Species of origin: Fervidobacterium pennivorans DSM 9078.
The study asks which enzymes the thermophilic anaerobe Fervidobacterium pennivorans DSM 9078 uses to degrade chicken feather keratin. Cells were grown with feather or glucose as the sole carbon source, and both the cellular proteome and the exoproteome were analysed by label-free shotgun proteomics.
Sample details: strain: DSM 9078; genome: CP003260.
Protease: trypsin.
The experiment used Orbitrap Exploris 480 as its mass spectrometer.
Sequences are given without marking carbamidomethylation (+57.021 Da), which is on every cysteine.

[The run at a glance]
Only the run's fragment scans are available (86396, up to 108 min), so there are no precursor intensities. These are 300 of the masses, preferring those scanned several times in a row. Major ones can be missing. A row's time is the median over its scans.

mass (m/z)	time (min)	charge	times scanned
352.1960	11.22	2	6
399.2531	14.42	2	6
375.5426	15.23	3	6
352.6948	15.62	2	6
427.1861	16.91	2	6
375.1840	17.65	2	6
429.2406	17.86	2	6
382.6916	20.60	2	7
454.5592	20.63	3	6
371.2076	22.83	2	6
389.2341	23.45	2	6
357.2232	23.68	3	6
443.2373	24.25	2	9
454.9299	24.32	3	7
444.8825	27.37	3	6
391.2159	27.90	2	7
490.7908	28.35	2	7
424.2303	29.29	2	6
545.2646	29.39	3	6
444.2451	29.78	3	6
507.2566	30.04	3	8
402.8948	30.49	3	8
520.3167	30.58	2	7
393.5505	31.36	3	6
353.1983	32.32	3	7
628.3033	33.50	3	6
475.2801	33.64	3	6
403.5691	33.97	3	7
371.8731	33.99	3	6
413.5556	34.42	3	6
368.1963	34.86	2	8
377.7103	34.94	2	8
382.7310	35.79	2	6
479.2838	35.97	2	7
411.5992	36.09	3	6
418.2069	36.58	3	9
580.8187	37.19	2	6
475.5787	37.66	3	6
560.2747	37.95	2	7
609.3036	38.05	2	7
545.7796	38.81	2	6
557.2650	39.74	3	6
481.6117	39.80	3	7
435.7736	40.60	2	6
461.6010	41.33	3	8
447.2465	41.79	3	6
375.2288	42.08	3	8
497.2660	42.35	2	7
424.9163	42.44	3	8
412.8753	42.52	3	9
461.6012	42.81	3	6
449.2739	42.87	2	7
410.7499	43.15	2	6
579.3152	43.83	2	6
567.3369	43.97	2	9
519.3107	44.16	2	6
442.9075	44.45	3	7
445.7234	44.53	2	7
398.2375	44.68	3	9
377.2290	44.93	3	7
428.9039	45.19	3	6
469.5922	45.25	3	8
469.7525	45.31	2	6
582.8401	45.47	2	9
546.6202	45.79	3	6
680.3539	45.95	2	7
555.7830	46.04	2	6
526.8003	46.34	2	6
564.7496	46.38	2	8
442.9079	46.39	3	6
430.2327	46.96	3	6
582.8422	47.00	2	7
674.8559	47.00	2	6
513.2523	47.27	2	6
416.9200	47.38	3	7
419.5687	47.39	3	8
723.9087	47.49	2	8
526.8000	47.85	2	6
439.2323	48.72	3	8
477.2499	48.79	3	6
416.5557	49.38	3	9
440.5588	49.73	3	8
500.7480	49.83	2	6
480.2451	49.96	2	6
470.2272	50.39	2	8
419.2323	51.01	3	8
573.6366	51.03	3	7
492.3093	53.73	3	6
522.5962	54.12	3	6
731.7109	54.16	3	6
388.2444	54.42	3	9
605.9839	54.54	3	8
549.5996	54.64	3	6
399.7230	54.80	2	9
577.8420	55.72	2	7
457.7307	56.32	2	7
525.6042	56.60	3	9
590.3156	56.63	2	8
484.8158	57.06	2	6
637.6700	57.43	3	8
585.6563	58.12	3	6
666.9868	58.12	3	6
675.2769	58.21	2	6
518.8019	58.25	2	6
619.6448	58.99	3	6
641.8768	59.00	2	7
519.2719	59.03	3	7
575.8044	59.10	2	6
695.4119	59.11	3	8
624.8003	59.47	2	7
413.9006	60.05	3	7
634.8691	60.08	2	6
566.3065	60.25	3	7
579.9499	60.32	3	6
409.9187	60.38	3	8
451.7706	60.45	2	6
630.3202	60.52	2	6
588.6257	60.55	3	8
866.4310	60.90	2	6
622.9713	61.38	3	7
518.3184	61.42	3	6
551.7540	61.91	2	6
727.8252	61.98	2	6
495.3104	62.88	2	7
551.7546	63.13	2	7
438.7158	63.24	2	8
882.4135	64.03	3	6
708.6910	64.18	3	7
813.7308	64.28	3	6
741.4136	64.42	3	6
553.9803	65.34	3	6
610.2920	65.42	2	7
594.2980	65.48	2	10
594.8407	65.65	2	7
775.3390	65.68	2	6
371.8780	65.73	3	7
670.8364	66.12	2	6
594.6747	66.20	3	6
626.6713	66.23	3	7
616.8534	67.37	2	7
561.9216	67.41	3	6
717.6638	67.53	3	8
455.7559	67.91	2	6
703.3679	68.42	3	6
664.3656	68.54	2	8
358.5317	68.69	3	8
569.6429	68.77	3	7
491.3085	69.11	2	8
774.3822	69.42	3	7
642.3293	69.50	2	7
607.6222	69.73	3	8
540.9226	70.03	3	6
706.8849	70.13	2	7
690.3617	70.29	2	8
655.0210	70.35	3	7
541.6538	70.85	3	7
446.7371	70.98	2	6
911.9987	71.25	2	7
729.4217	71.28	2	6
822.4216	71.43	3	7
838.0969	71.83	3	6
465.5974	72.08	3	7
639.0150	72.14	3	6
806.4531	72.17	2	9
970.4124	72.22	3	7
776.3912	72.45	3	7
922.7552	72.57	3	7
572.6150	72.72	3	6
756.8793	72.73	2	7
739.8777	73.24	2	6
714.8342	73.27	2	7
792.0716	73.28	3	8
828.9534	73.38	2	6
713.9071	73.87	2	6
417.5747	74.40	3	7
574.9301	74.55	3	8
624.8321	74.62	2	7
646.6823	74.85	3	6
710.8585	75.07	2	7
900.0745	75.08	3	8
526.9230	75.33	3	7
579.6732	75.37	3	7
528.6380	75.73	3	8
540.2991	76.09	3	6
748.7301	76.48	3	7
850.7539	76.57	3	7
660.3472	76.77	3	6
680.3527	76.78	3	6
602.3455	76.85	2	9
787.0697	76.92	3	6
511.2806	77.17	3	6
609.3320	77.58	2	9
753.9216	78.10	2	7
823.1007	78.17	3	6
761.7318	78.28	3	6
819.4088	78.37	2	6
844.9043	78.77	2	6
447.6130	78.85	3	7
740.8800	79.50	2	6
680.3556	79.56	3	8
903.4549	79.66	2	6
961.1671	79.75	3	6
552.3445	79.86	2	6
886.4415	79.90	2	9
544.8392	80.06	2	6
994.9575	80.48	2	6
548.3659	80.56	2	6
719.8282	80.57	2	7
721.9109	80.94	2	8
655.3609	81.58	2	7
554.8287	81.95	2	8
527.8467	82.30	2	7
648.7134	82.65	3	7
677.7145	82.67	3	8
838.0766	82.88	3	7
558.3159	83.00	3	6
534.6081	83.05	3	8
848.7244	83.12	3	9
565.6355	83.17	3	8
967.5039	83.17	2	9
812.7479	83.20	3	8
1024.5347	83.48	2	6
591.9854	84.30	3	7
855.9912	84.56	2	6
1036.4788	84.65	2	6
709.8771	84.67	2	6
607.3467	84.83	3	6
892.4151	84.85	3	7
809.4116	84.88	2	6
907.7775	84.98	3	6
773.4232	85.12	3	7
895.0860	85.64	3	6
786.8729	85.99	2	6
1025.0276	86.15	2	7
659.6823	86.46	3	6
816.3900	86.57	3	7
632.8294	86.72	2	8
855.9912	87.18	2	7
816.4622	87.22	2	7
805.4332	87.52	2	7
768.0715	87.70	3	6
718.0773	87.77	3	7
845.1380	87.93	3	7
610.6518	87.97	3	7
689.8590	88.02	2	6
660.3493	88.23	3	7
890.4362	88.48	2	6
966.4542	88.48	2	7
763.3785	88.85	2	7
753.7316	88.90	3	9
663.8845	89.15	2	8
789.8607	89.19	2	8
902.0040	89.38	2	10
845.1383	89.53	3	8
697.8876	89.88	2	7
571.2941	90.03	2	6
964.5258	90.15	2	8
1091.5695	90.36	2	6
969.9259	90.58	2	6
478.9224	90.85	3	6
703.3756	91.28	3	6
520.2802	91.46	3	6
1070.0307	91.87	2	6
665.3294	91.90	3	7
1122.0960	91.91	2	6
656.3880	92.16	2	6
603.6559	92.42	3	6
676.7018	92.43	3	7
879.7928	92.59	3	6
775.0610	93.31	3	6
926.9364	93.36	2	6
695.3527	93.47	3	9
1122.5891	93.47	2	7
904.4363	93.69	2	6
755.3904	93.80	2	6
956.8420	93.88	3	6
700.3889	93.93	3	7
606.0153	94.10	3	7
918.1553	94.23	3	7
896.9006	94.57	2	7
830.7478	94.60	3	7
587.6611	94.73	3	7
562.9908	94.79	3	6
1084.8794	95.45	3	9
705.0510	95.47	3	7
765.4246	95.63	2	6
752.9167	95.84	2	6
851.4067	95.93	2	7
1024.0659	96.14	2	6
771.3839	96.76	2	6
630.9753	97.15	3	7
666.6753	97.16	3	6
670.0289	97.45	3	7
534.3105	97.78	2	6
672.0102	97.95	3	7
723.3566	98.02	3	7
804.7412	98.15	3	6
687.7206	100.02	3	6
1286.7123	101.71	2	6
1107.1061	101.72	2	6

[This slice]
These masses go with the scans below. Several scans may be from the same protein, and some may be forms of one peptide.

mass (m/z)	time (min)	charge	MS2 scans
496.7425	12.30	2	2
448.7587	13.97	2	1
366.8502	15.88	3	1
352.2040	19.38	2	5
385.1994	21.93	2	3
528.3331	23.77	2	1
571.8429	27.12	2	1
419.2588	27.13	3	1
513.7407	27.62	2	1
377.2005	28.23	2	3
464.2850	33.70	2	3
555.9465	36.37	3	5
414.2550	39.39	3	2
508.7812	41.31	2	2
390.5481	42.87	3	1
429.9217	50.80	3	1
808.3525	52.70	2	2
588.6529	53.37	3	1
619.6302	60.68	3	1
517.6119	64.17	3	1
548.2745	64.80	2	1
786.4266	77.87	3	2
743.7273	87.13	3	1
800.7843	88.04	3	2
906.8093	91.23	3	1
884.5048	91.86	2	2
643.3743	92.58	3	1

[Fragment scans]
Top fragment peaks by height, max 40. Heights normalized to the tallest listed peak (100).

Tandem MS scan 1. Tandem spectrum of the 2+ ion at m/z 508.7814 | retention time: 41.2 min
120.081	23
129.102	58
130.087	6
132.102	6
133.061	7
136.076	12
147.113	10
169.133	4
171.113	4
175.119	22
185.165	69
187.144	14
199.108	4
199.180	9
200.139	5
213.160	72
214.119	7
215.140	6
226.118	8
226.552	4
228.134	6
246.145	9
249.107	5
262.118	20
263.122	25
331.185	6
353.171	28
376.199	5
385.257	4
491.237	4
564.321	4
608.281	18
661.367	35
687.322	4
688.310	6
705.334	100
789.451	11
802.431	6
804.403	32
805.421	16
Best match: VIVPTMNSR, 99%
Protein: Coenzyme A biosynthesis bifunctional protein CoaBC (coaBC, H9UDH5)
Peaks accounted for:
* 171.11 = int(PT-CO)
* 175.12 = y1
* 185.17 = a2
* 199.11 = int(PT)
* 213.16 = b2
* 353.17 = y6^2+
* 608.28 = y5
* 687.32 = y6-H2O
* 688.31 = y6-NH3
* 705.33 = y6
* 804.40 = y7

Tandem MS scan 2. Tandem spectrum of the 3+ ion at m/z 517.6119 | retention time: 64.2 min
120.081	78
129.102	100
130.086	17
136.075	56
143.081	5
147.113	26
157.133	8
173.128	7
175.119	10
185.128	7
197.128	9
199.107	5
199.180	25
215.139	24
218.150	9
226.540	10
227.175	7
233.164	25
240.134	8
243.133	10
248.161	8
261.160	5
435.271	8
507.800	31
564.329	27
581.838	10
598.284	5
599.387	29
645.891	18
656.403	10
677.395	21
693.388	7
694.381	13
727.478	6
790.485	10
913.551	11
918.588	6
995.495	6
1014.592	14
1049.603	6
Best match: YPENEKIIEFIR, 99%
Protein: Coenzyme A biosynthesis bifunctional protein CoaBC (coaBC, H9UDH5)
Peaks accounted for:
* 120.08 = immonium F
* 136.08 = immonium Y
* 175.12 = y1
* 435.27 = y3
* 598.28 = int(PENEK)
* 677.40 = y5
* 694.38 = y11^2+
* 790.49 = y6
* 918.59 = y7

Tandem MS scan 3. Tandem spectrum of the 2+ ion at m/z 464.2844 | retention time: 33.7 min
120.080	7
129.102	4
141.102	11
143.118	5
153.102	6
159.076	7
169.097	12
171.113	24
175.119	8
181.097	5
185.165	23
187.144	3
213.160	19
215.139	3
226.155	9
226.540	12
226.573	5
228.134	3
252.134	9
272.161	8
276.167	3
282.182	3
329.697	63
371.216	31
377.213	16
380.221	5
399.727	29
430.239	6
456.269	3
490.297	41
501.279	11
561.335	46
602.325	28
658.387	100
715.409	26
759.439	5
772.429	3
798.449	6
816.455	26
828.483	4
Best match: VLITAGPTR, 99%
Protein: Coenzyme A biosynthesis bifunctional protein CoaBC (coaBC, H9UDH5)
Peaks accounted for:
* 175.12 = y1
* 185.17 = a2
* 213.16 = b2
* 276.17 = y2
* 430.24 = y4
* 501.28 = y5
* 602.33 = y6
* 715.41 = y7
* 828.48 = y8
Likely also present: LGTPALTTR, charge 2, m/z 465.27; its peaks: b2 171.11, b3 272.16, y3 377.21, y4 490.30, y5 561.34, y6 658.39, y7 759.44, y8 816.46

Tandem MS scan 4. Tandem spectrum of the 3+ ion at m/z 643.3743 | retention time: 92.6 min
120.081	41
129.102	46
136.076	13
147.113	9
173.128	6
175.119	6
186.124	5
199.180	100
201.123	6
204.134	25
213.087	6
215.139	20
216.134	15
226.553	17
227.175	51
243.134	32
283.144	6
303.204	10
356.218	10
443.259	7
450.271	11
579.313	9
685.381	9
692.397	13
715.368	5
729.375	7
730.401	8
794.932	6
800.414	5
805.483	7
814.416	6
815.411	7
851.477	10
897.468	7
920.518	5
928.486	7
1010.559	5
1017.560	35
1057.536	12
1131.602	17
Best match: LILELSKNPDILEFVGK, 99%
Protein: Coenzyme A biosynthesis bifunctional protein CoaBC (coaBC, H9UDH5)
Peaks accounted for:
* 120.08 = immonium F
* 129.10 = y1-H2O
* 147.11 = y1
* 173.13 = int(LS-CO)
* 186.12 = y2-H2O
* 199.18 = a2
* 201.12 = int(LS)
* 204.13 = y2
* 213.09 = int(PD)
* 215.14 = int(LE-CO)
* 216.13 = int(SK)
* 227.18 = b2
* 243.13 = int(LE)
* 303.20 = y3
* 356.22 = int(ILE)
* 443.26 = int(LSKN)
* 450.27 = y4
* 579.31 = y5
* 692.40 = y6
* 715.37 = int(PDILEF)
* 794.93 = y14^2+
* 805.48 = y7
* 851.48 = y15^2+
* 1017.56 = y9
* 1131.60 = y10

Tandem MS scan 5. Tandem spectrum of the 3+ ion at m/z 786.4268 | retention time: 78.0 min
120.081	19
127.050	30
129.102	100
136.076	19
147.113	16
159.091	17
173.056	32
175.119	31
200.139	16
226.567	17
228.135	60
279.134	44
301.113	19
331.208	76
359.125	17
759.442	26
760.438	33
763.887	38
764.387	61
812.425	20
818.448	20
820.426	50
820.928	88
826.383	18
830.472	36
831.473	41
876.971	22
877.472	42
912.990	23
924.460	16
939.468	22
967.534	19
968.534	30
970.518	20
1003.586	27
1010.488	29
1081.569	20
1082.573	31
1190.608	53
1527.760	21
Best match: LAHGFADNLLTTTALAFNKPNK, 60%
Protein: Coenzyme A biosynthesis bifunctional protein CoaBC (coaBC, H9UDH5), if the peptide is right
Peaks accounted for:
* 120.08 = immonium F
* 129.10 = y1-H2O
* 147.11 = y1
* 818.45 = y7
* 826.38 = b8
* 939.47 = b9

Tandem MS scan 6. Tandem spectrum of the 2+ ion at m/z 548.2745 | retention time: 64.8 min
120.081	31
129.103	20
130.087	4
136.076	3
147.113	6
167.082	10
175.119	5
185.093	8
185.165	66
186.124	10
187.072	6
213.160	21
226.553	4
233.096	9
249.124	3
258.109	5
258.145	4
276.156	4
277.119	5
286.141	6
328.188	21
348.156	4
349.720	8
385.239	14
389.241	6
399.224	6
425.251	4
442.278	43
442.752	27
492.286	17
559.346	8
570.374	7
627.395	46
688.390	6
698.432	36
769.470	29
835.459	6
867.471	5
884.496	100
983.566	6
Best match: EMFEAVLEK, 90%
Protein: Coenzyme A biosynthesis bifunctional protein CoaBC (coaBC, H9UDH5)
Peaks accounted for:
* 120.08 = immonium F
* 129.10 = y1-H2O
* 130.09 = y1-NH3
* 147.11 = y1
* 233.10 = a2
* 258.15 = y2-H2O
* 276.16 = y2
* 389.24 = y3
* 559.35 = y5
* 688.39 = y6
* 835.46 = y7

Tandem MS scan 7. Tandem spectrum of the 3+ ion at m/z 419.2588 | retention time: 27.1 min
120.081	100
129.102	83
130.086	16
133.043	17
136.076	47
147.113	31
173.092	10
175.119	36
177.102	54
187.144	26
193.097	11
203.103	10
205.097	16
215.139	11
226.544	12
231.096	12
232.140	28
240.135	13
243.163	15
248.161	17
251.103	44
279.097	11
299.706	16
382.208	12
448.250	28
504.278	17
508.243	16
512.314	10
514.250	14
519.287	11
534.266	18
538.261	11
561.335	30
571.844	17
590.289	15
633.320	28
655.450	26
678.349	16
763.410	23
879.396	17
Best match: LTEEKPLLGKK, 80%
Protein: Coenzyme A biosynthesis bifunctional protein CoaBC (coaBC, H9UDH5), if the peptide is right
Peaks accounted for:
* 129.10 = y1-H2O
* 130.09 = y1-NH3
* 147.11 = y1
* 187.14 = a2
* 215.14 = b2
* 512.31 = y9-H2O^2+
* 571.84 = y10^2+
* 655.45 = y6

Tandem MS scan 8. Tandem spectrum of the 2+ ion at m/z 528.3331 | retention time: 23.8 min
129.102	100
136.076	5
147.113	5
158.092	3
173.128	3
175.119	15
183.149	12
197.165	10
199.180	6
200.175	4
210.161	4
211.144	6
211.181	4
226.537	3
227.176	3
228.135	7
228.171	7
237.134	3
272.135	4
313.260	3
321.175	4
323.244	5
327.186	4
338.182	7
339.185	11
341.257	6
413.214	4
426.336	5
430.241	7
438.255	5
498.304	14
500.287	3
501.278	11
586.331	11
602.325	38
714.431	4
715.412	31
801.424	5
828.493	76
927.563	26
Against scan 3, the neutral mass is about 128.10 Da heavier. The peaks in common include scan 3's y1, y4, y5, y6, y7 and y8. Shifted by that mass: scan 3's b2 to 341.26 (b3 here).
Best match: KVLITAGPTR, 99%
Protein: Coenzyme A biosynthesis bifunctional protein CoaBC (coaBC, H9UDH5)
Peaks accounted for:
* 158.09 = y1-NH3
* 175.12 = y1
* 199.18 = int(LI-CO)
* 200.18 = a2
* 210.16 = b2-H2O
* 211.14 = b2-NH3
* 227.18 = int(LI)
* 228.17 = b2
* 313.26 = a3
* 323.24 = b3-H2O
* 341.26 = b3
* 413.21 = y4-NH3
* 430.24 = y4
* 501.28 = y5
* 602.33 = y6
* 715.41 = y7
* 828.49 = y8
* 927.56 = y9

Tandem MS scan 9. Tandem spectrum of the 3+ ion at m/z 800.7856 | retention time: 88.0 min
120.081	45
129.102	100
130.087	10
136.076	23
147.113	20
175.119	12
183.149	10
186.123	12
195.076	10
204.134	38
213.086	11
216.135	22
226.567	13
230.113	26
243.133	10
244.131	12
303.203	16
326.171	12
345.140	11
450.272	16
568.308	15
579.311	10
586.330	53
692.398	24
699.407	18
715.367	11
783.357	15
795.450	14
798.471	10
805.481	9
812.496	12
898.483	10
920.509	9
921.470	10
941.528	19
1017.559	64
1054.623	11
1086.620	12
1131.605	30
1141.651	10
Relative to scan 4, the neutral mass is about 472.23 Da heavier. Recurring here: scan 4's y2, y3, y4, y5, y6, y7, y9 and y10. Shifted by that mass: scan 4's b2 to 699.41 (b6 here).
Best match: TQDKLILELSKNPDILEFVGK, 99%
Protein: Coenzyme A biosynthesis bifunctional protein CoaBC (coaBC, H9UDH5)
Peaks accounted for:
* 120.08 = immonium F
* 129.10 = y1-H2O
* 130.09 = y1-NH3
* 147.11 = y1
* 186.12 = y2-H2O
* 204.13 = y2
* 213.09 = b2-NH3
* 216.14 = int(SK)
* 230.11 = b2
* 243.13 = int(LE)
* 244.13 = int(DK)
* 303.20 = y3
* 326.17 = int(PDI)
* 345.14 = b3
* 450.27 = y4
* 568.31 = b5-H2O
* 579.31 = y5
* 692.40 = y6
* 699.41 = b6
* 715.37 = int(PDILEF)
* 805.48 = y7
* 812.50 = b7
* 920.51 = y8
* 941.53 = b8
* 1017.56 = y9
* 1054.62 = b9
* 1131.61 = y10
* 1141.65 = b10

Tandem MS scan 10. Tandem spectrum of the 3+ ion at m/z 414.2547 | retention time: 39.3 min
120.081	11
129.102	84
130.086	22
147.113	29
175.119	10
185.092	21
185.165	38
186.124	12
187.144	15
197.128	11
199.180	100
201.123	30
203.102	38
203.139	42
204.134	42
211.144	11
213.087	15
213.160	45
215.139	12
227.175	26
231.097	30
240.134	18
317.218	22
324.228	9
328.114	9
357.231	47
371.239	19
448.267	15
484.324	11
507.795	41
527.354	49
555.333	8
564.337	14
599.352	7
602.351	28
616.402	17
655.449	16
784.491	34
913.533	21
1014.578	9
Best match: ILTEEKPLLGK, 99%
Protein: Coenzyme A biosynthesis bifunctional protein CoaBC (coaBC, H9UDH5)
Peaks accounted for:
* 129.10 = y1-H2O
* 130.09 = y1-NH3
* 147.11 = y1
* 186.12 = y2-H2O
* 187.14 = int(LT-CO)
* 197.13 = int(LT-H2O)
* 199.18 = a2
* 203.10 = int(TE-CO)
* 204.13 = y2
* 211.14 = int(PL)
* 213.09 = int(TE-H2O)
* 215.14 = int(LT)
* 227.18 = b2
* 231.10 = int(TE)
* 317.22 = y3
* 324.23 = int(PLL)
* 448.27 = y8-H2O^2+
* 507.80 = y9^2+
* 527.35 = y5
* 555.33 = y10-H2O^2+
* 564.34 = y10^2+
* 655.45 = y6
* 784.49 = y7
* 913.53 = y8
* 1014.58 = y9

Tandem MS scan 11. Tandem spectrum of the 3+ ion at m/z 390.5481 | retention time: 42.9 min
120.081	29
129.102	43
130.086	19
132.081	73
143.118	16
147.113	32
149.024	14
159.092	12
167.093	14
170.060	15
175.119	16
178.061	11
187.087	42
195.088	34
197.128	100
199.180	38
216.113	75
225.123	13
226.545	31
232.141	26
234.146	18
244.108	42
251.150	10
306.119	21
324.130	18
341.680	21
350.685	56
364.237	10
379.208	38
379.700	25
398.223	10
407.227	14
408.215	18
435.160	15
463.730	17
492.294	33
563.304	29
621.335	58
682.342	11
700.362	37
Best match: GWIIHTEVSK, 99%
Protein: Coenzyme A biosynthesis bifunctional protein CoaBC (coaBC, H9UDH5)
Peaks accounted for:
* 129.10 = y1-H2O
* 130.09 = y1-NH3
* 147.11 = y1
* 159.09 = immonium W
* 216.11 = a2
* 234.15 = y2
* 244.11 = b2
* 341.68 = y6-H2O^2+
* 350.69 = y6^2+
* 364.24 = int(IIH)
* 398.22 = y7-H2O^2+
* 407.23 = y7^2+
* 563.30 = y5
* 700.36 = y6

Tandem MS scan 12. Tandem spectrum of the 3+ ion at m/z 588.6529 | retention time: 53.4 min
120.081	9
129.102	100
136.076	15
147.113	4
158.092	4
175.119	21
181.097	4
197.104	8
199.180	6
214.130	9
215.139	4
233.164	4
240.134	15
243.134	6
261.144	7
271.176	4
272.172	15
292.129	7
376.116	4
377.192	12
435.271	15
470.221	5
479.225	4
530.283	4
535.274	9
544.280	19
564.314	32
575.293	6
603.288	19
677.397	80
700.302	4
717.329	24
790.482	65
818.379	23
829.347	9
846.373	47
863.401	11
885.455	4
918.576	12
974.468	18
Compared with scan 2, this peptide measures about 213.12 Da heavier. Shared peaks include scan 2's y1, y3, y5, y6 and y7.
Best match: GRYPENEKIIEFIR, 99%
Protein: Coenzyme A biosynthesis bifunctional protein CoaBC (coaBC, H9UDH5)
Peaks accounted for:
* 120.08 = immonium F
* 136.08 = immonium Y
* 158.09 = y1-NH3
* 175.12 = y1
* 197.10 = b2-NH3
* 214.13 = b2
* 215.14 = int(IE-CO)
* 243.13 = int(IE)
* 271.18 = y2-NH3
* 377.19 = b3
* 435.27 = y3
* 479.23 = b8-NH3^2+
* 535.27 = b9-H2O^2+
* 544.28 = b9^2+
* 564.31 = y4
* 575.29 = a5
* 603.29 = b5
* 677.40 = y5
* 700.30 = b6-NH3
* 717.33 = b6
* 790.48 = y6
* 818.38 = a7
* 829.35 = b7-NH3
* 846.37 = b7
* 918.58 = y7
* 974.47 = b8

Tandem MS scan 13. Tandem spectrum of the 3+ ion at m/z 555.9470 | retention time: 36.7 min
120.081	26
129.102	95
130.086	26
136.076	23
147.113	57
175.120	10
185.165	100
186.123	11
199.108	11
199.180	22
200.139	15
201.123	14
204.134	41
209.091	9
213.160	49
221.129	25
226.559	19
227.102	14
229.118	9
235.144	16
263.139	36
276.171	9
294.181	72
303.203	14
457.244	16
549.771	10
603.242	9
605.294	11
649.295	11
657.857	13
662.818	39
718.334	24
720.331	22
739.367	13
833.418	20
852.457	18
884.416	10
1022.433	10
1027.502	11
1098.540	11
Best match: IVEPEAGHLACGEVGK, 99%
Protein: Coenzyme A biosynthesis bifunctional protein CoaBC (coaBC, H9UDH5)
Peaks accounted for:
* 129.10 = y1-H2O
* 130.09 = y1-NH3
* 147.11 = y1
* 185.17 = a2
* 186.12 = y2-H2O
* 199.11 = int(EP-CO)
* 201.12 = int(VE-CO)
* 204.13 = y2
* 209.09 = int(EP-H2O)
* 213.16 = b2
* 227.10 = int(EP)
* 229.12 = int(VE)
* 303.20 = y3
* 549.77 = y11^2+
* 649.30 = y6
* 662.82 = y13^2+
* 718.33 = y14-H2O^2+
* 720.33 = y7
* 833.42 = b8
* 1027.50 = y10
* 1098.54 = y11

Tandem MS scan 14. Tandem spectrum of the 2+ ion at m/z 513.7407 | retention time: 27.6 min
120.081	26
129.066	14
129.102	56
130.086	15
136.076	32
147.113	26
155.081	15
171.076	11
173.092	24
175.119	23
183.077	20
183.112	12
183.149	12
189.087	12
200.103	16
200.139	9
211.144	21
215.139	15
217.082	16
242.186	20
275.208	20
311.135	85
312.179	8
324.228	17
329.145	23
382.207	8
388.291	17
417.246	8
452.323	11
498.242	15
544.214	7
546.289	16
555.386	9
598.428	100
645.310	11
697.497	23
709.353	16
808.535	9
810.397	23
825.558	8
Best match: TDTYEIER, 99%
Protein: Coenzyme A biosynthesis bifunctional protein CoaBC (coaBC, H9UDH5)
Peaks accounted for:
* 136.08 = immonium Y
* 175.12 = y1
* 189.09 = a2
* 217.08 = b2
* 417.25 = y3
* 546.29 = y4
* 709.35 = y5
* 810.40 = y6

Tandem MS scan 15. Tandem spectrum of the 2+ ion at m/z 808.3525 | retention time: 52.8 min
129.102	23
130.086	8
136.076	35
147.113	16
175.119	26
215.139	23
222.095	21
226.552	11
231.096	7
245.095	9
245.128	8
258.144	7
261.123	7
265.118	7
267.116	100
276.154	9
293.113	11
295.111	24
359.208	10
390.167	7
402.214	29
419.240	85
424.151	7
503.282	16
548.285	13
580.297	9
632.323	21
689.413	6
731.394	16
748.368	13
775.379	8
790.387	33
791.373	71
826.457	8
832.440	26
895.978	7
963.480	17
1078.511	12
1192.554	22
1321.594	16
Best match: MYENDMTVENIEK, 99%
Protein: Coenzyme A biosynthesis bifunctional protein CoaBC (coaBC, H9UDH5)
Peaks accounted for:
* 129.10 = y1-H2O
* 130.09 = y1-NH3
* 136.08 = immonium Y
* 147.11 = y1
* 258.14 = y2-H2O
* 265.12 = int(YE-CO)
* 267.12 = a2
* 276.15 = y2
* 293.11 = int(YE)
* 295.11 = b2
* 424.15 = b3
* 503.28 = y4
* 632.32 = y5
* 731.39 = y6
* 832.44 = y7
* 963.48 = y8
* 1078.51 = y9
* 1192.55 = y10
* 1321.59 = y11

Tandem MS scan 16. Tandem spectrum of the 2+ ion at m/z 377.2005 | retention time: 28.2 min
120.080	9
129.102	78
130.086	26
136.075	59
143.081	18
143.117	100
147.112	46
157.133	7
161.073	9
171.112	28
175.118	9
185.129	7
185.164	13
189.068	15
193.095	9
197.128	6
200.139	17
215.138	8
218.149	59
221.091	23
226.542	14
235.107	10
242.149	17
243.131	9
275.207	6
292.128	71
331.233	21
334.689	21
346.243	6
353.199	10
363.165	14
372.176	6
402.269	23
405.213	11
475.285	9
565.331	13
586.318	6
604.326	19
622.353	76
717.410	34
Best match: MGYAIAK, 99%
Protein: Coenzyme A biosynthesis bifunctional protein CoaBC (coaBC, H9UDH5)
Peaks accounted for:
* 129.10 = y1-H2O
* 130.09 = y1-NH3
* 136.08 = immonium Y
* 147.11 = y1
* 161.07 = a2
* 189.07 = b2
* 200.14 = y2-H2O
* 218.15 = y2
* 292.13 = int(GYA)
* 331.23 = y3
* 402.27 = y4
* 405.21 = int(GYAI)
* 565.33 = y5
* 622.35 = y6
Likely also present: AVAAVLEEAKK, charge 3, m/z 376.89; its peaks: b2 171.11, b3 242.15, y2 275.21, y3 346.24, y4 475.29, y5 604.33, y6 717.41

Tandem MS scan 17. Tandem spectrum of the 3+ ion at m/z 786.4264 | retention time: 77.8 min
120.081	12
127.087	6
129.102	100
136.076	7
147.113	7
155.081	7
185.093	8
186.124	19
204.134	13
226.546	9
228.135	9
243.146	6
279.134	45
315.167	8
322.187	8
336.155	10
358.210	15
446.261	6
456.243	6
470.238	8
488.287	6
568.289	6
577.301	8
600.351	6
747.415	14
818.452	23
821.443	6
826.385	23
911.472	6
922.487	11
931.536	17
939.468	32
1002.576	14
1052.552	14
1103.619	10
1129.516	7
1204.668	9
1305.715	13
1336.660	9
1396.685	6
Best match: LAHGFADNLLTTTALAFNKPNK, 99%
Protein: Coenzyme A biosynthesis bifunctional protein CoaBC (coaBC, H9UDH5)
Peaks accounted for:
* 120.08 = immonium F
* 129.10 = y1-H2O
* 147.11 = y1
* 228.14 = int(NL)
* 243.15 = y2-H2O
* 322.19 = b3
* 358.21 = y3
* 456.24 = int(DNLL)
* 470.24 = b9^2+
* 577.30 = b11^2+
* 600.35 = y5
* 747.42 = y6
* 818.45 = y7
* 826.39 = b8
* 911.47 = a9
* 931.54 = y8
* 939.47 = b9
* 1002.58 = y9
* 1052.55 = b10
* 1103.62 = y10
* 1204.67 = y11
* 1305.72 = y12

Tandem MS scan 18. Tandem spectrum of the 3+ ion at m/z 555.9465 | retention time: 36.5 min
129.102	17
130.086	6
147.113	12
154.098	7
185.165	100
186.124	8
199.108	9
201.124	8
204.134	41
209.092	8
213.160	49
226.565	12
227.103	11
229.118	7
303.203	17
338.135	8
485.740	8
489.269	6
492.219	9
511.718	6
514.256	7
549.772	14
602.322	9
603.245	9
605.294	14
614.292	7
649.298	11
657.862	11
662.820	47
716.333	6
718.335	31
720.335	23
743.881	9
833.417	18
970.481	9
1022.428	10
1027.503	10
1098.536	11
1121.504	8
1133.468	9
Same precursor as scan 13 and at about the same time. Shared peaks include scan 13's y2, y3, y6, y7, y10, y11, y11^2+ and y13^2+.
Best match: IVEPEAGHLACGEVGK, 99%
Protein: Coenzyme A biosynthesis bifunctional protein CoaBC (coaBC, H9UDH5)
Peaks accounted for:
* 129.10 = y1-H2O
* 130.09 = y1-NH3
* 147.11 = y1
* 185.17 = a2
* 186.12 = y2-H2O
* 199.11 = int(EP-CO)
* 201.12 = int(VE-CO)
* 204.13 = y2
* 209.09 = int(EP-H2O)
* 213.16 = b2
* 227.10 = int(EP)
* 229.12 = int(VE)
* 303.20 = y3
* 485.74 = y9^2+
* 489.27 = y5
* 492.22 = int(PEAGH)
* 514.26 = y10^2+
* 549.77 = y11^2+
* 605.29 = y12-H2O^2+
* 614.29 = y12^2+
* 649.30 = y6
* 662.82 = y13^2+
* 718.34 = y14-H2O^2+
* 720.34 = y7
* 833.42 = b8
* 970.48 = y9
* 1027.50 = y10
* 1098.54 = y11

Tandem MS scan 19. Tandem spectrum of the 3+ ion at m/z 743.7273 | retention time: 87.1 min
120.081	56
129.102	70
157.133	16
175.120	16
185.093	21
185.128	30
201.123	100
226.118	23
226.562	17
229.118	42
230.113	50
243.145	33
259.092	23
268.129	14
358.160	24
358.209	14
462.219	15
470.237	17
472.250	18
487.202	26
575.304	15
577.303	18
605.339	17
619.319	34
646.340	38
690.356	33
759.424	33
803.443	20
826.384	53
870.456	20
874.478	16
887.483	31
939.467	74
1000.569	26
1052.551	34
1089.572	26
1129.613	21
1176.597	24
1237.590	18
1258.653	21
Against scan 17, this peptide measures about 128.10 Da lighter. The peaks in common include that scan's b8, b9, b9^2+, b10 and b11^2+. Shifted by that mass: that scan's y3 to 230.11 (y2 here), y5 to 472.25 (y4 here), y6 to 619.32 (y5 here), y7 to 690.36 (y6 here), y8 to 803.44 (y7 here).
Best match: LAHGFADNLLTTTALAFNKPN, 99%
Protein: Coenzyme A biosynthesis bifunctional protein CoaBC (coaBC, H9UDH5)
Peaks accounted for:
* 120.08 = immonium F
* 157.13 = a2
* 185.13 = b2
* 230.11 = y2
* 243.15 = int(NK)
* 358.21 = y3
* 470.24 = b9^2+
* 472.25 = y4
* 577.30 = b11^2+
* 619.32 = y5
* 690.36 = y6
* 759.42 = y14^2+
* 803.44 = y7
* 826.38 = b8
* 870.46 = b17-H2O^2+
* 874.48 = y8
* 939.47 = b9
* 1052.55 = b10

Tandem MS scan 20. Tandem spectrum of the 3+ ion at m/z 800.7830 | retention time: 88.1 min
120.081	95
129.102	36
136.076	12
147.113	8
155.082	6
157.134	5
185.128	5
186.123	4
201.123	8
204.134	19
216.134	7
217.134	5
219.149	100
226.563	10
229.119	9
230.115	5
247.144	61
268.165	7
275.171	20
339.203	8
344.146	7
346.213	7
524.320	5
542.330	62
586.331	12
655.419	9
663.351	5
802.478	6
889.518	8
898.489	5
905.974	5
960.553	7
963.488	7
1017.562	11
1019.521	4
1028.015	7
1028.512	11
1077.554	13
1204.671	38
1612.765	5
Same precursor as scan 9 and at about the same time. Shared peaks include scan 9's b2, y1, y2 and y9.
Best match: TQDKLILELSKNPDILEFVGK, 60%
Protein: Coenzyme A biosynthesis bifunctional protein CoaBC (coaBC, H9UDH5), if the peptide is right
Peaks accounted for:
* 120.08 = immonium F
* 129.10 = y1-H2O
* 147.11 = y1
* 186.12 = y2-H2O
* 204.13 = y2
* 230.12 = b2
* 1017.56 = y9

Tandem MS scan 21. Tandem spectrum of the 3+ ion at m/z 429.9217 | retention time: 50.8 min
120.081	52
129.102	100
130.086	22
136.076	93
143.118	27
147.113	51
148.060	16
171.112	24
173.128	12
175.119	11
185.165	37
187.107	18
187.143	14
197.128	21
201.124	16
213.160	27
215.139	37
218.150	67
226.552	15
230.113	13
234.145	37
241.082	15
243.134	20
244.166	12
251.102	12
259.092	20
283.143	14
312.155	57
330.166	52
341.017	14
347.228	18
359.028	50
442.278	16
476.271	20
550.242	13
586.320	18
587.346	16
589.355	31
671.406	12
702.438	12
Best match: TQDKLILELSK, 99%
Protein: Coenzyme A biosynthesis bifunctional protein CoaBC (coaBC, H9UDH5)
Peaks accounted for:
* 129.10 = y1-H2O
* 130.09 = y1-NH3
* 147.11 = y1
* 230.11 = b2
* 234.15 = y2
* 347.23 = y3
* 476.27 = y4
* 586.32 = b5
* 589.36 = y5
* 702.44 = y6

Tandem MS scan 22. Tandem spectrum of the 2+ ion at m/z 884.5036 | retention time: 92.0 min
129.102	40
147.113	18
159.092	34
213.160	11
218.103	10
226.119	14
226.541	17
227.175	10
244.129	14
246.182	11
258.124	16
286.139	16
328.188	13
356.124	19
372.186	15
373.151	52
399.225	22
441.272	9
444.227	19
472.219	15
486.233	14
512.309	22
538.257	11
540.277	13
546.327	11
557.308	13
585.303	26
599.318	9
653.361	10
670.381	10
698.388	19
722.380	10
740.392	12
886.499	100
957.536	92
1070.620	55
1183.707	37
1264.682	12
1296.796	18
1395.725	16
Best match: WADVLLIAPATANTIAK, 99%
Protein: Coenzyme A biosynthesis bifunctional protein CoaBC (coaBC, H9UDH5)
Peaks accounted for:
* 129.10 = y1-H2O
* 147.11 = y1
* 159.09 = immonium W
* 213.16 = int(VL)
* 226.12 = int(ATA-H2O)
* 227.18 = int(LL)
* 244.13 = int(ATA)
* 258.12 = b2
* 286.14 = int(ADV)
* 328.19 = int(DVL)
* 373.15 = b3
* 399.23 = int(ADVL)
* 441.27 = int(DVLL)
* 444.23 = a4
* 472.22 = b4
* 546.33 = y5
* 557.31 = a5
* 585.30 = b5
* 698.39 = b6
* 886.50 = y9
* 957.54 = y10
* 1070.62 = y11
* 1183.71 = y12
* 1296.80 = y13

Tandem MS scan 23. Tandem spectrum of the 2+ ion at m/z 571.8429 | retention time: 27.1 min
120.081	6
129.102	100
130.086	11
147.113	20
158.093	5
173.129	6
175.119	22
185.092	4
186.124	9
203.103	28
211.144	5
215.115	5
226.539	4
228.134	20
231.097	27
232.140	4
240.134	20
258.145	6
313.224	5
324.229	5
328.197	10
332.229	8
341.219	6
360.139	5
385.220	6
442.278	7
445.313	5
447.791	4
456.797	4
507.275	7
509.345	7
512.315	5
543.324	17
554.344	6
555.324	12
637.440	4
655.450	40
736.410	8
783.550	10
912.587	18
Best match: TEEKPLLGKK, 99%
Protein: Coenzyme A biosynthesis bifunctional protein CoaBC (coaBC, H9UDH5)
Peaks accounted for:
* 129.10 = y1-H2O
* 130.09 = y1-NH3
* 147.11 = y1
* 203.10 = a2
* 231.10 = b2
* 324.23 = int(PLL)
* 332.23 = y3
* 360.14 = b3
* 445.31 = y4
* 447.79 = y8-H2O^2+
* 456.80 = y8^2+
* 509.35 = int(PLLGK)
* 512.32 = y9-H2O^2+
* 655.45 = y6
* 783.55 = y7
* 912.59 = y8

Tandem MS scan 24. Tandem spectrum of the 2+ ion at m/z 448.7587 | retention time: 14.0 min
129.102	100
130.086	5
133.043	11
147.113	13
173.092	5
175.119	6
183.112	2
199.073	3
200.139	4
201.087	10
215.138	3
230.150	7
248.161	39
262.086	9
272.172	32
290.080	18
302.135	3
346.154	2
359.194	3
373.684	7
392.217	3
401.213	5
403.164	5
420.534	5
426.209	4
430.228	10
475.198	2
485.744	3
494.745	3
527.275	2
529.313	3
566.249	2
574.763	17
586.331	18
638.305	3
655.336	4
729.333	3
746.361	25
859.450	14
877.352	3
Best match: LKQHGWK, 85%
Protein: Coenzyme A biosynthesis bifunctional protein CoaBC (coaBC, H9UDH5)
Peaks accounted for:
* 129.10 = y1-H2O
* 130.09 = y1-NH3
* 147.11 = y1
* 392.22 = y6^2+
* 527.28 = y4
* 638.31 = y5-NH3
* 655.34 = y5

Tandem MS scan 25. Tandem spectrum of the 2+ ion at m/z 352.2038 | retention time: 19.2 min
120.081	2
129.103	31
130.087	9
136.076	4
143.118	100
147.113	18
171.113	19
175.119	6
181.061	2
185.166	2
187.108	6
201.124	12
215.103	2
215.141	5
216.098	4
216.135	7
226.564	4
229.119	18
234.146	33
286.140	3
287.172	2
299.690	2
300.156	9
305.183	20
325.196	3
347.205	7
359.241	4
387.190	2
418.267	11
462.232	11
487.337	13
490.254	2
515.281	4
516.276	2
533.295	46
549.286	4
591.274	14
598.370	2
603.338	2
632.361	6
Best match: AVDLASK, 99%
Protein: Coenzyme A biosynthesis bifunctional protein CoaBC (coaBC, H9UDH5)
Peaks accounted for:
* 129.10 = y1-H2O
* 130.09 = y1-NH3
* 143.12 = a2
* 147.11 = y1
* 171.11 = b2
* 187.11 = int(VD-CO)
* 201.12 = y4-NH3^2+
* 215.10 = int(VD)
* 216.14 = y2-H2O
* 229.12 = int(DL)
* 234.15 = y2
* 286.14 = b3
* 287.17 = y3-H2O
* 300.16 = int(DLA)
* 305.18 = y3
* 387.19 = int(DLAS)
* 418.27 = y4
* 515.28 = y5-H2O
* 533.30 = y5
* 632.36 = y6

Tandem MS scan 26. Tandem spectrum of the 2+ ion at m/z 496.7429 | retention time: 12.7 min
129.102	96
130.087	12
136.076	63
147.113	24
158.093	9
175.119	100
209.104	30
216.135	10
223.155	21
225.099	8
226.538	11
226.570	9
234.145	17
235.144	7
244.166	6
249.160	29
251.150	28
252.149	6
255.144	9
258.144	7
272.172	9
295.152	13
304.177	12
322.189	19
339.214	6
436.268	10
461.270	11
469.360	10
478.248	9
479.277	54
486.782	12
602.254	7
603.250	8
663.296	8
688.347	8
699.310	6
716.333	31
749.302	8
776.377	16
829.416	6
Best match: YISNHSSGK, 90%
Protein: Coenzyme A biosynthesis bifunctional protein CoaBC (coaBC, H9UDH5)
Peaks accounted for:
* 129.10 = y1-H2O
* 130.09 = y1-NH3
* 136.08 = immonium Y
* 147.11 = y1
* 249.16 = a2
* 699.31 = y7-NH3
* 716.33 = y7
* 829.42 = y8

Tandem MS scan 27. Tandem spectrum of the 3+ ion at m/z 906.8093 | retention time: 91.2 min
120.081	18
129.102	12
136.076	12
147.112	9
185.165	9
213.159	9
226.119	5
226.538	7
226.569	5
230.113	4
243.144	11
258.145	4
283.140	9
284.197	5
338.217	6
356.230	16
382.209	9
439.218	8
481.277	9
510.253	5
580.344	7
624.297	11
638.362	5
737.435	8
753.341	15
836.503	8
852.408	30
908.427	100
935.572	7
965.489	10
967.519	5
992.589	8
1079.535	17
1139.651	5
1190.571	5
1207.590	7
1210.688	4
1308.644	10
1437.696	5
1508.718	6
Best match: NKLPGQVVVGFAAETQNIVENAYEK, 99%
Protein: Coenzyme A biosynthesis bifunctional protein CoaBC (coaBC, H9UDH5)
Peaks accounted for:
* 120.08 = immonium F
* 129.10 = y1-H2O
* 136.08 = immonium Y
* 147.11 = y1
* 185.17 = int(IV-CO)
* 213.16 = int(IV)
* 226.12 = b2-NH3
* 230.11 = int(TQ)
* 243.14 = b2
* 258.15 = y2-H2O
* 283.14 = int(PGQ)
* 338.22 = b3-H2O
* 356.23 = b3
* 382.21 = int(PGQV)
* 439.22 = y3
* 481.28 = int(PGQVV)
* 510.25 = y4
* 580.34 = int(PGQVVV)
* 624.30 = y5
* 638.36 = b6
* 737.44 = b7
* 753.34 = y6
* 836.50 = b8
* 852.41 = y7
* 935.57 = b9
* 965.49 = y8
* 992.59 = b10
* 1079.54 = y9
* 1139.65 = b11
* 1190.57 = y10-NH3
* 1207.59 = y10
* 1210.69 = b12
* 1308.64 = y11
* 1437.70 = y12
* 1508.72 = y13

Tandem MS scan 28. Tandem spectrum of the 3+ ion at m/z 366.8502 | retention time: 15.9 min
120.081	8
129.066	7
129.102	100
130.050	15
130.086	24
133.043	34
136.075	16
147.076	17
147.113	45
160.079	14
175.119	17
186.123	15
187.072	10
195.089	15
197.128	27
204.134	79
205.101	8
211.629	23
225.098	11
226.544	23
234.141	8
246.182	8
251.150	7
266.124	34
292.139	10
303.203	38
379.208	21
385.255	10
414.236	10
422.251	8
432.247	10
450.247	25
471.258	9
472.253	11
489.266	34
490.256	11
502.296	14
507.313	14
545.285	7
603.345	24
Relative to scan 18, this peptide measures about 567.29 Da lighter. The peaks in common include scan 18's y1, y2, y3 and y5. Moved by the same mass: scan 18's b8 to 266.12 (b3 here).
Best match: AGHLACGEVGK, 99%
Protein: Coenzyme A biosynthesis bifunctional protein CoaBC (coaBC, H9UDH5)
Peaks accounted for:
* 129.07 = b2
* 129.10 = y1-H2O
* 130.09 = y1-NH3
* 133.04 = immonium C(cam)
* 147.11 = y1
* 186.12 = y2-H2O
* 187.07 = int(GE)
* 195.09 = int(GH)
* 204.13 = y2
* 251.15 = int(HL)
* 266.12 = b3
* 303.20 = y3
* 379.21 = b4
* 414.24 = y4-H2O
* 422.25 = a5
* 432.25 = y4
* 450.25 = b5
* 471.26 = y5-H2O
* 489.27 = y5

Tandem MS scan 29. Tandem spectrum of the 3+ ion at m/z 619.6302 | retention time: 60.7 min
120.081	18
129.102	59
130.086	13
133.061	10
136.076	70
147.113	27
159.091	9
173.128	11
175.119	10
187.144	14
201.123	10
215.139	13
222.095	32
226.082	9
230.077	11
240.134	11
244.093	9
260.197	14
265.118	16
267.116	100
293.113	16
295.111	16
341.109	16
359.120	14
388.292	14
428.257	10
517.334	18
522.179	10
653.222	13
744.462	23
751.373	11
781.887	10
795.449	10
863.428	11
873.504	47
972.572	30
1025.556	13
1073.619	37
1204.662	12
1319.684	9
Against scan 15, this peptide measures about 241.18 Da heavier. Recurring here: scan 15's b2 and y1. Shifted by that mass: scan 15's y2 to 517.33 (y4 here), y4 to 744.46 (y6 here), y5 to 873.50 (y7 here), y6 to 972.57 (y8 here), y7 to 1073.62 (y9 here).
Best match: MYENDMTVENIEKLK, 99%
Protein: Coenzyme A biosynthesis bifunctional protein CoaBC (coaBC, H9UDH5)
Peaks accounted for:
* 129.10 = y1-H2O
* 130.09 = y1-NH3
* 136.08 = immonium Y
* 147.11 = y1
* 173.13 = int(TV-CO)
* 201.12 = int(TV)
* 226.08 = int(EN-H2O)
* 230.08 = int(ND)
* 244.09 = int(EN)
* 260.20 = y2
* 265.12 = int(YE-CO)
* 267.12 = a2
* 293.11 = int(YE)
* 295.11 = b2
* 341.11 = int(END-H2O)
* 359.12 = int(END)
* 388.29 = y3
* 517.33 = y4
* 522.18 = int(YEND)
* 653.22 = b5
* 744.46 = y6
* 781.89 = y13^2+
* 863.43 = y14^2+
* 873.50 = y7
* 972.57 = y8
* 1073.62 = y9
* 1204.66 = y10
* 1319.68 = y11

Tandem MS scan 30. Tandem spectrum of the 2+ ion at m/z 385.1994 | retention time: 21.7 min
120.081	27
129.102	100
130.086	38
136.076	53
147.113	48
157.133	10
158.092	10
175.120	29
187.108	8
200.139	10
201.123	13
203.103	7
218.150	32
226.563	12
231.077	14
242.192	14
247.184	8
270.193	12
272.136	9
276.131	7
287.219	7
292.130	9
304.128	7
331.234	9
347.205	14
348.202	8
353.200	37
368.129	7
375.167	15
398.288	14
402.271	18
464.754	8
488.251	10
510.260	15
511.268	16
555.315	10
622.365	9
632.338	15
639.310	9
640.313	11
Against scan 16, this peptide measures about 16.00 Da heavier. Recurring here: scan 16's y1, y2, y3 and y4.
Best match: M(+15.99)GYAIAK, 99%
Protein: Coenzyme A biosynthesis bifunctional protein CoaBC (coaBC, H9UDH5)
Peaks accounted for:
* 129.10 = y1-H2O
* 130.09 = y1-NH3
* 136.08 = immonium Y
* 147.11 = y1
* 200.14 = y2-H2O
* 201.12 = y2-NH3
* 218.15 = y2
* 292.13 = int(GYA)
* 304.13 = b3-CH4SO
* 331.23 = y3
* 353.20 = prec-CH4SO^2+
* 368.13 = b3
* 375.17 = b4-CH4SO
* 402.27 = y4
* 488.25 = b5-CH4SO

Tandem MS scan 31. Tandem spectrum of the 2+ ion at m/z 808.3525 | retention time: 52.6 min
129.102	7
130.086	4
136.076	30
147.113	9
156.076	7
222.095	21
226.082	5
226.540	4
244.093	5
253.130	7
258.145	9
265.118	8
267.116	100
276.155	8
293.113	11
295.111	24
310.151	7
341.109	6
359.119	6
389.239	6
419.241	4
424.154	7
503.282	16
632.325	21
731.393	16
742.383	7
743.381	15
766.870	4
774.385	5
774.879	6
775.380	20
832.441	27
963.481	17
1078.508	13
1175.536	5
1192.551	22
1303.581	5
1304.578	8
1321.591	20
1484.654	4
Same precursor as scan 15 and at about the same time. Shared peaks include that scan's y4, y5, y6, y7, y8, y9, y10 and y11.
Best match: MYENDMTVENIEK, 99%
Protein: Coenzyme A biosynthesis bifunctional protein CoaBC (coaBC, H9UDH5)
Peaks accounted for:
* 129.10 = y1-H2O
* 130.09 = y1-NH3
* 136.08 = immonium Y
* 147.11 = y1
* 226.08 = int(EN-H2O)
* 244.09 = int(EN)
* 258.15 = y2-H2O
* 265.12 = int(YE-CO)
* 267.12 = a2
* 276.16 = y2
* 293.11 = int(YE)
* 295.11 = b2
* 341.11 = int(END-H2O)
* 359.12 = int(END)
* 389.24 = y3
* 424.15 = b3
* 503.28 = y4
* 632.33 = y5
* 731.39 = y6
* 832.44 = y7
* 963.48 = y8
* 1078.51 = y9
* 1192.55 = y10
* 1303.58 = y11-H2O
* 1304.58 = y11-NH3
* 1321.59 = y11
* 1484.65 = y12

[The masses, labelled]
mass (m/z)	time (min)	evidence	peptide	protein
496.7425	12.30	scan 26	YISNHSSGK	coaBC
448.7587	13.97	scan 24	LKQHGWK	coaBC
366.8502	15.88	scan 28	AGHLACGEVGK	coaBC
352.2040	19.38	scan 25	AVDLASK	coaBC
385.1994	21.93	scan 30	M(+15.99)GYAIAK	coaBC
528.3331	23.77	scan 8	KVLITAGPTR	coaBC
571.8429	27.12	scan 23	TEEKPLLGKK	coaBC
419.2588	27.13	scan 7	LTEEKPLLGKK (uncertain)	coaBC, if the peptide is right
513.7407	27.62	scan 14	TDTYEIER	coaBC
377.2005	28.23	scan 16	MGYAIAK	coaBC
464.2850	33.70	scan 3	VLITAGPTR	coaBC
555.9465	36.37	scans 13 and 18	IVEPEAGHLACGEVGK	coaBC
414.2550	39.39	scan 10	ILTEEKPLLGK	coaBC
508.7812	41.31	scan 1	VIVPTMNSR	coaBC
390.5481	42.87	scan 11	GWIIHTEVSK	coaBC
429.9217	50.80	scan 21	TQDKLILELSK	coaBC
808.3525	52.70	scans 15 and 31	MYENDMTVENIEK	coaBC
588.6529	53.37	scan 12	GRYPENEKIIEFIR	coaBC
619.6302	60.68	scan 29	MYENDMTVENIEKLK	coaBC
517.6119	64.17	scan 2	YPENEKIIEFIR	coaBC
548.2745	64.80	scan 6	EMFEAVLEK	coaBC
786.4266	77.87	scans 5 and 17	LAHGFADNLLTTTALAFNKPNK	coaBC
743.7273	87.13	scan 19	LAHGFADNLLTTTALAFNKPN	coaBC
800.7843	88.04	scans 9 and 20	TQDKLILELSKNPDILEFVGK	coaBC
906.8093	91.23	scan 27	NKLPGQVVVGFAAETQNIVENAYEK	coaBC
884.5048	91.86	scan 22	WADVLLIAPATANTIAK	coaBC
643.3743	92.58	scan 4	LILELSKNPDILEFVGK	coaBC

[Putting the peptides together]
- Scans 1, 2, 3, 4, 6, 8, 9, 10, 11, 12, 13, 14, 15, 16, 17, 18, 19, 21, 22, 23, 24, 25, 26, 27, 28, 29, 30 and 31: 25 peptides of Coenzyme A biosynthesis bifunctional protein CoaBC (coaBC, H9UDH5). These scans cover residues 16-22, 57-193, 201-216, 251-259 and 288-333 of its 389 residues. Scans 5, 7 and 20 may belong here too.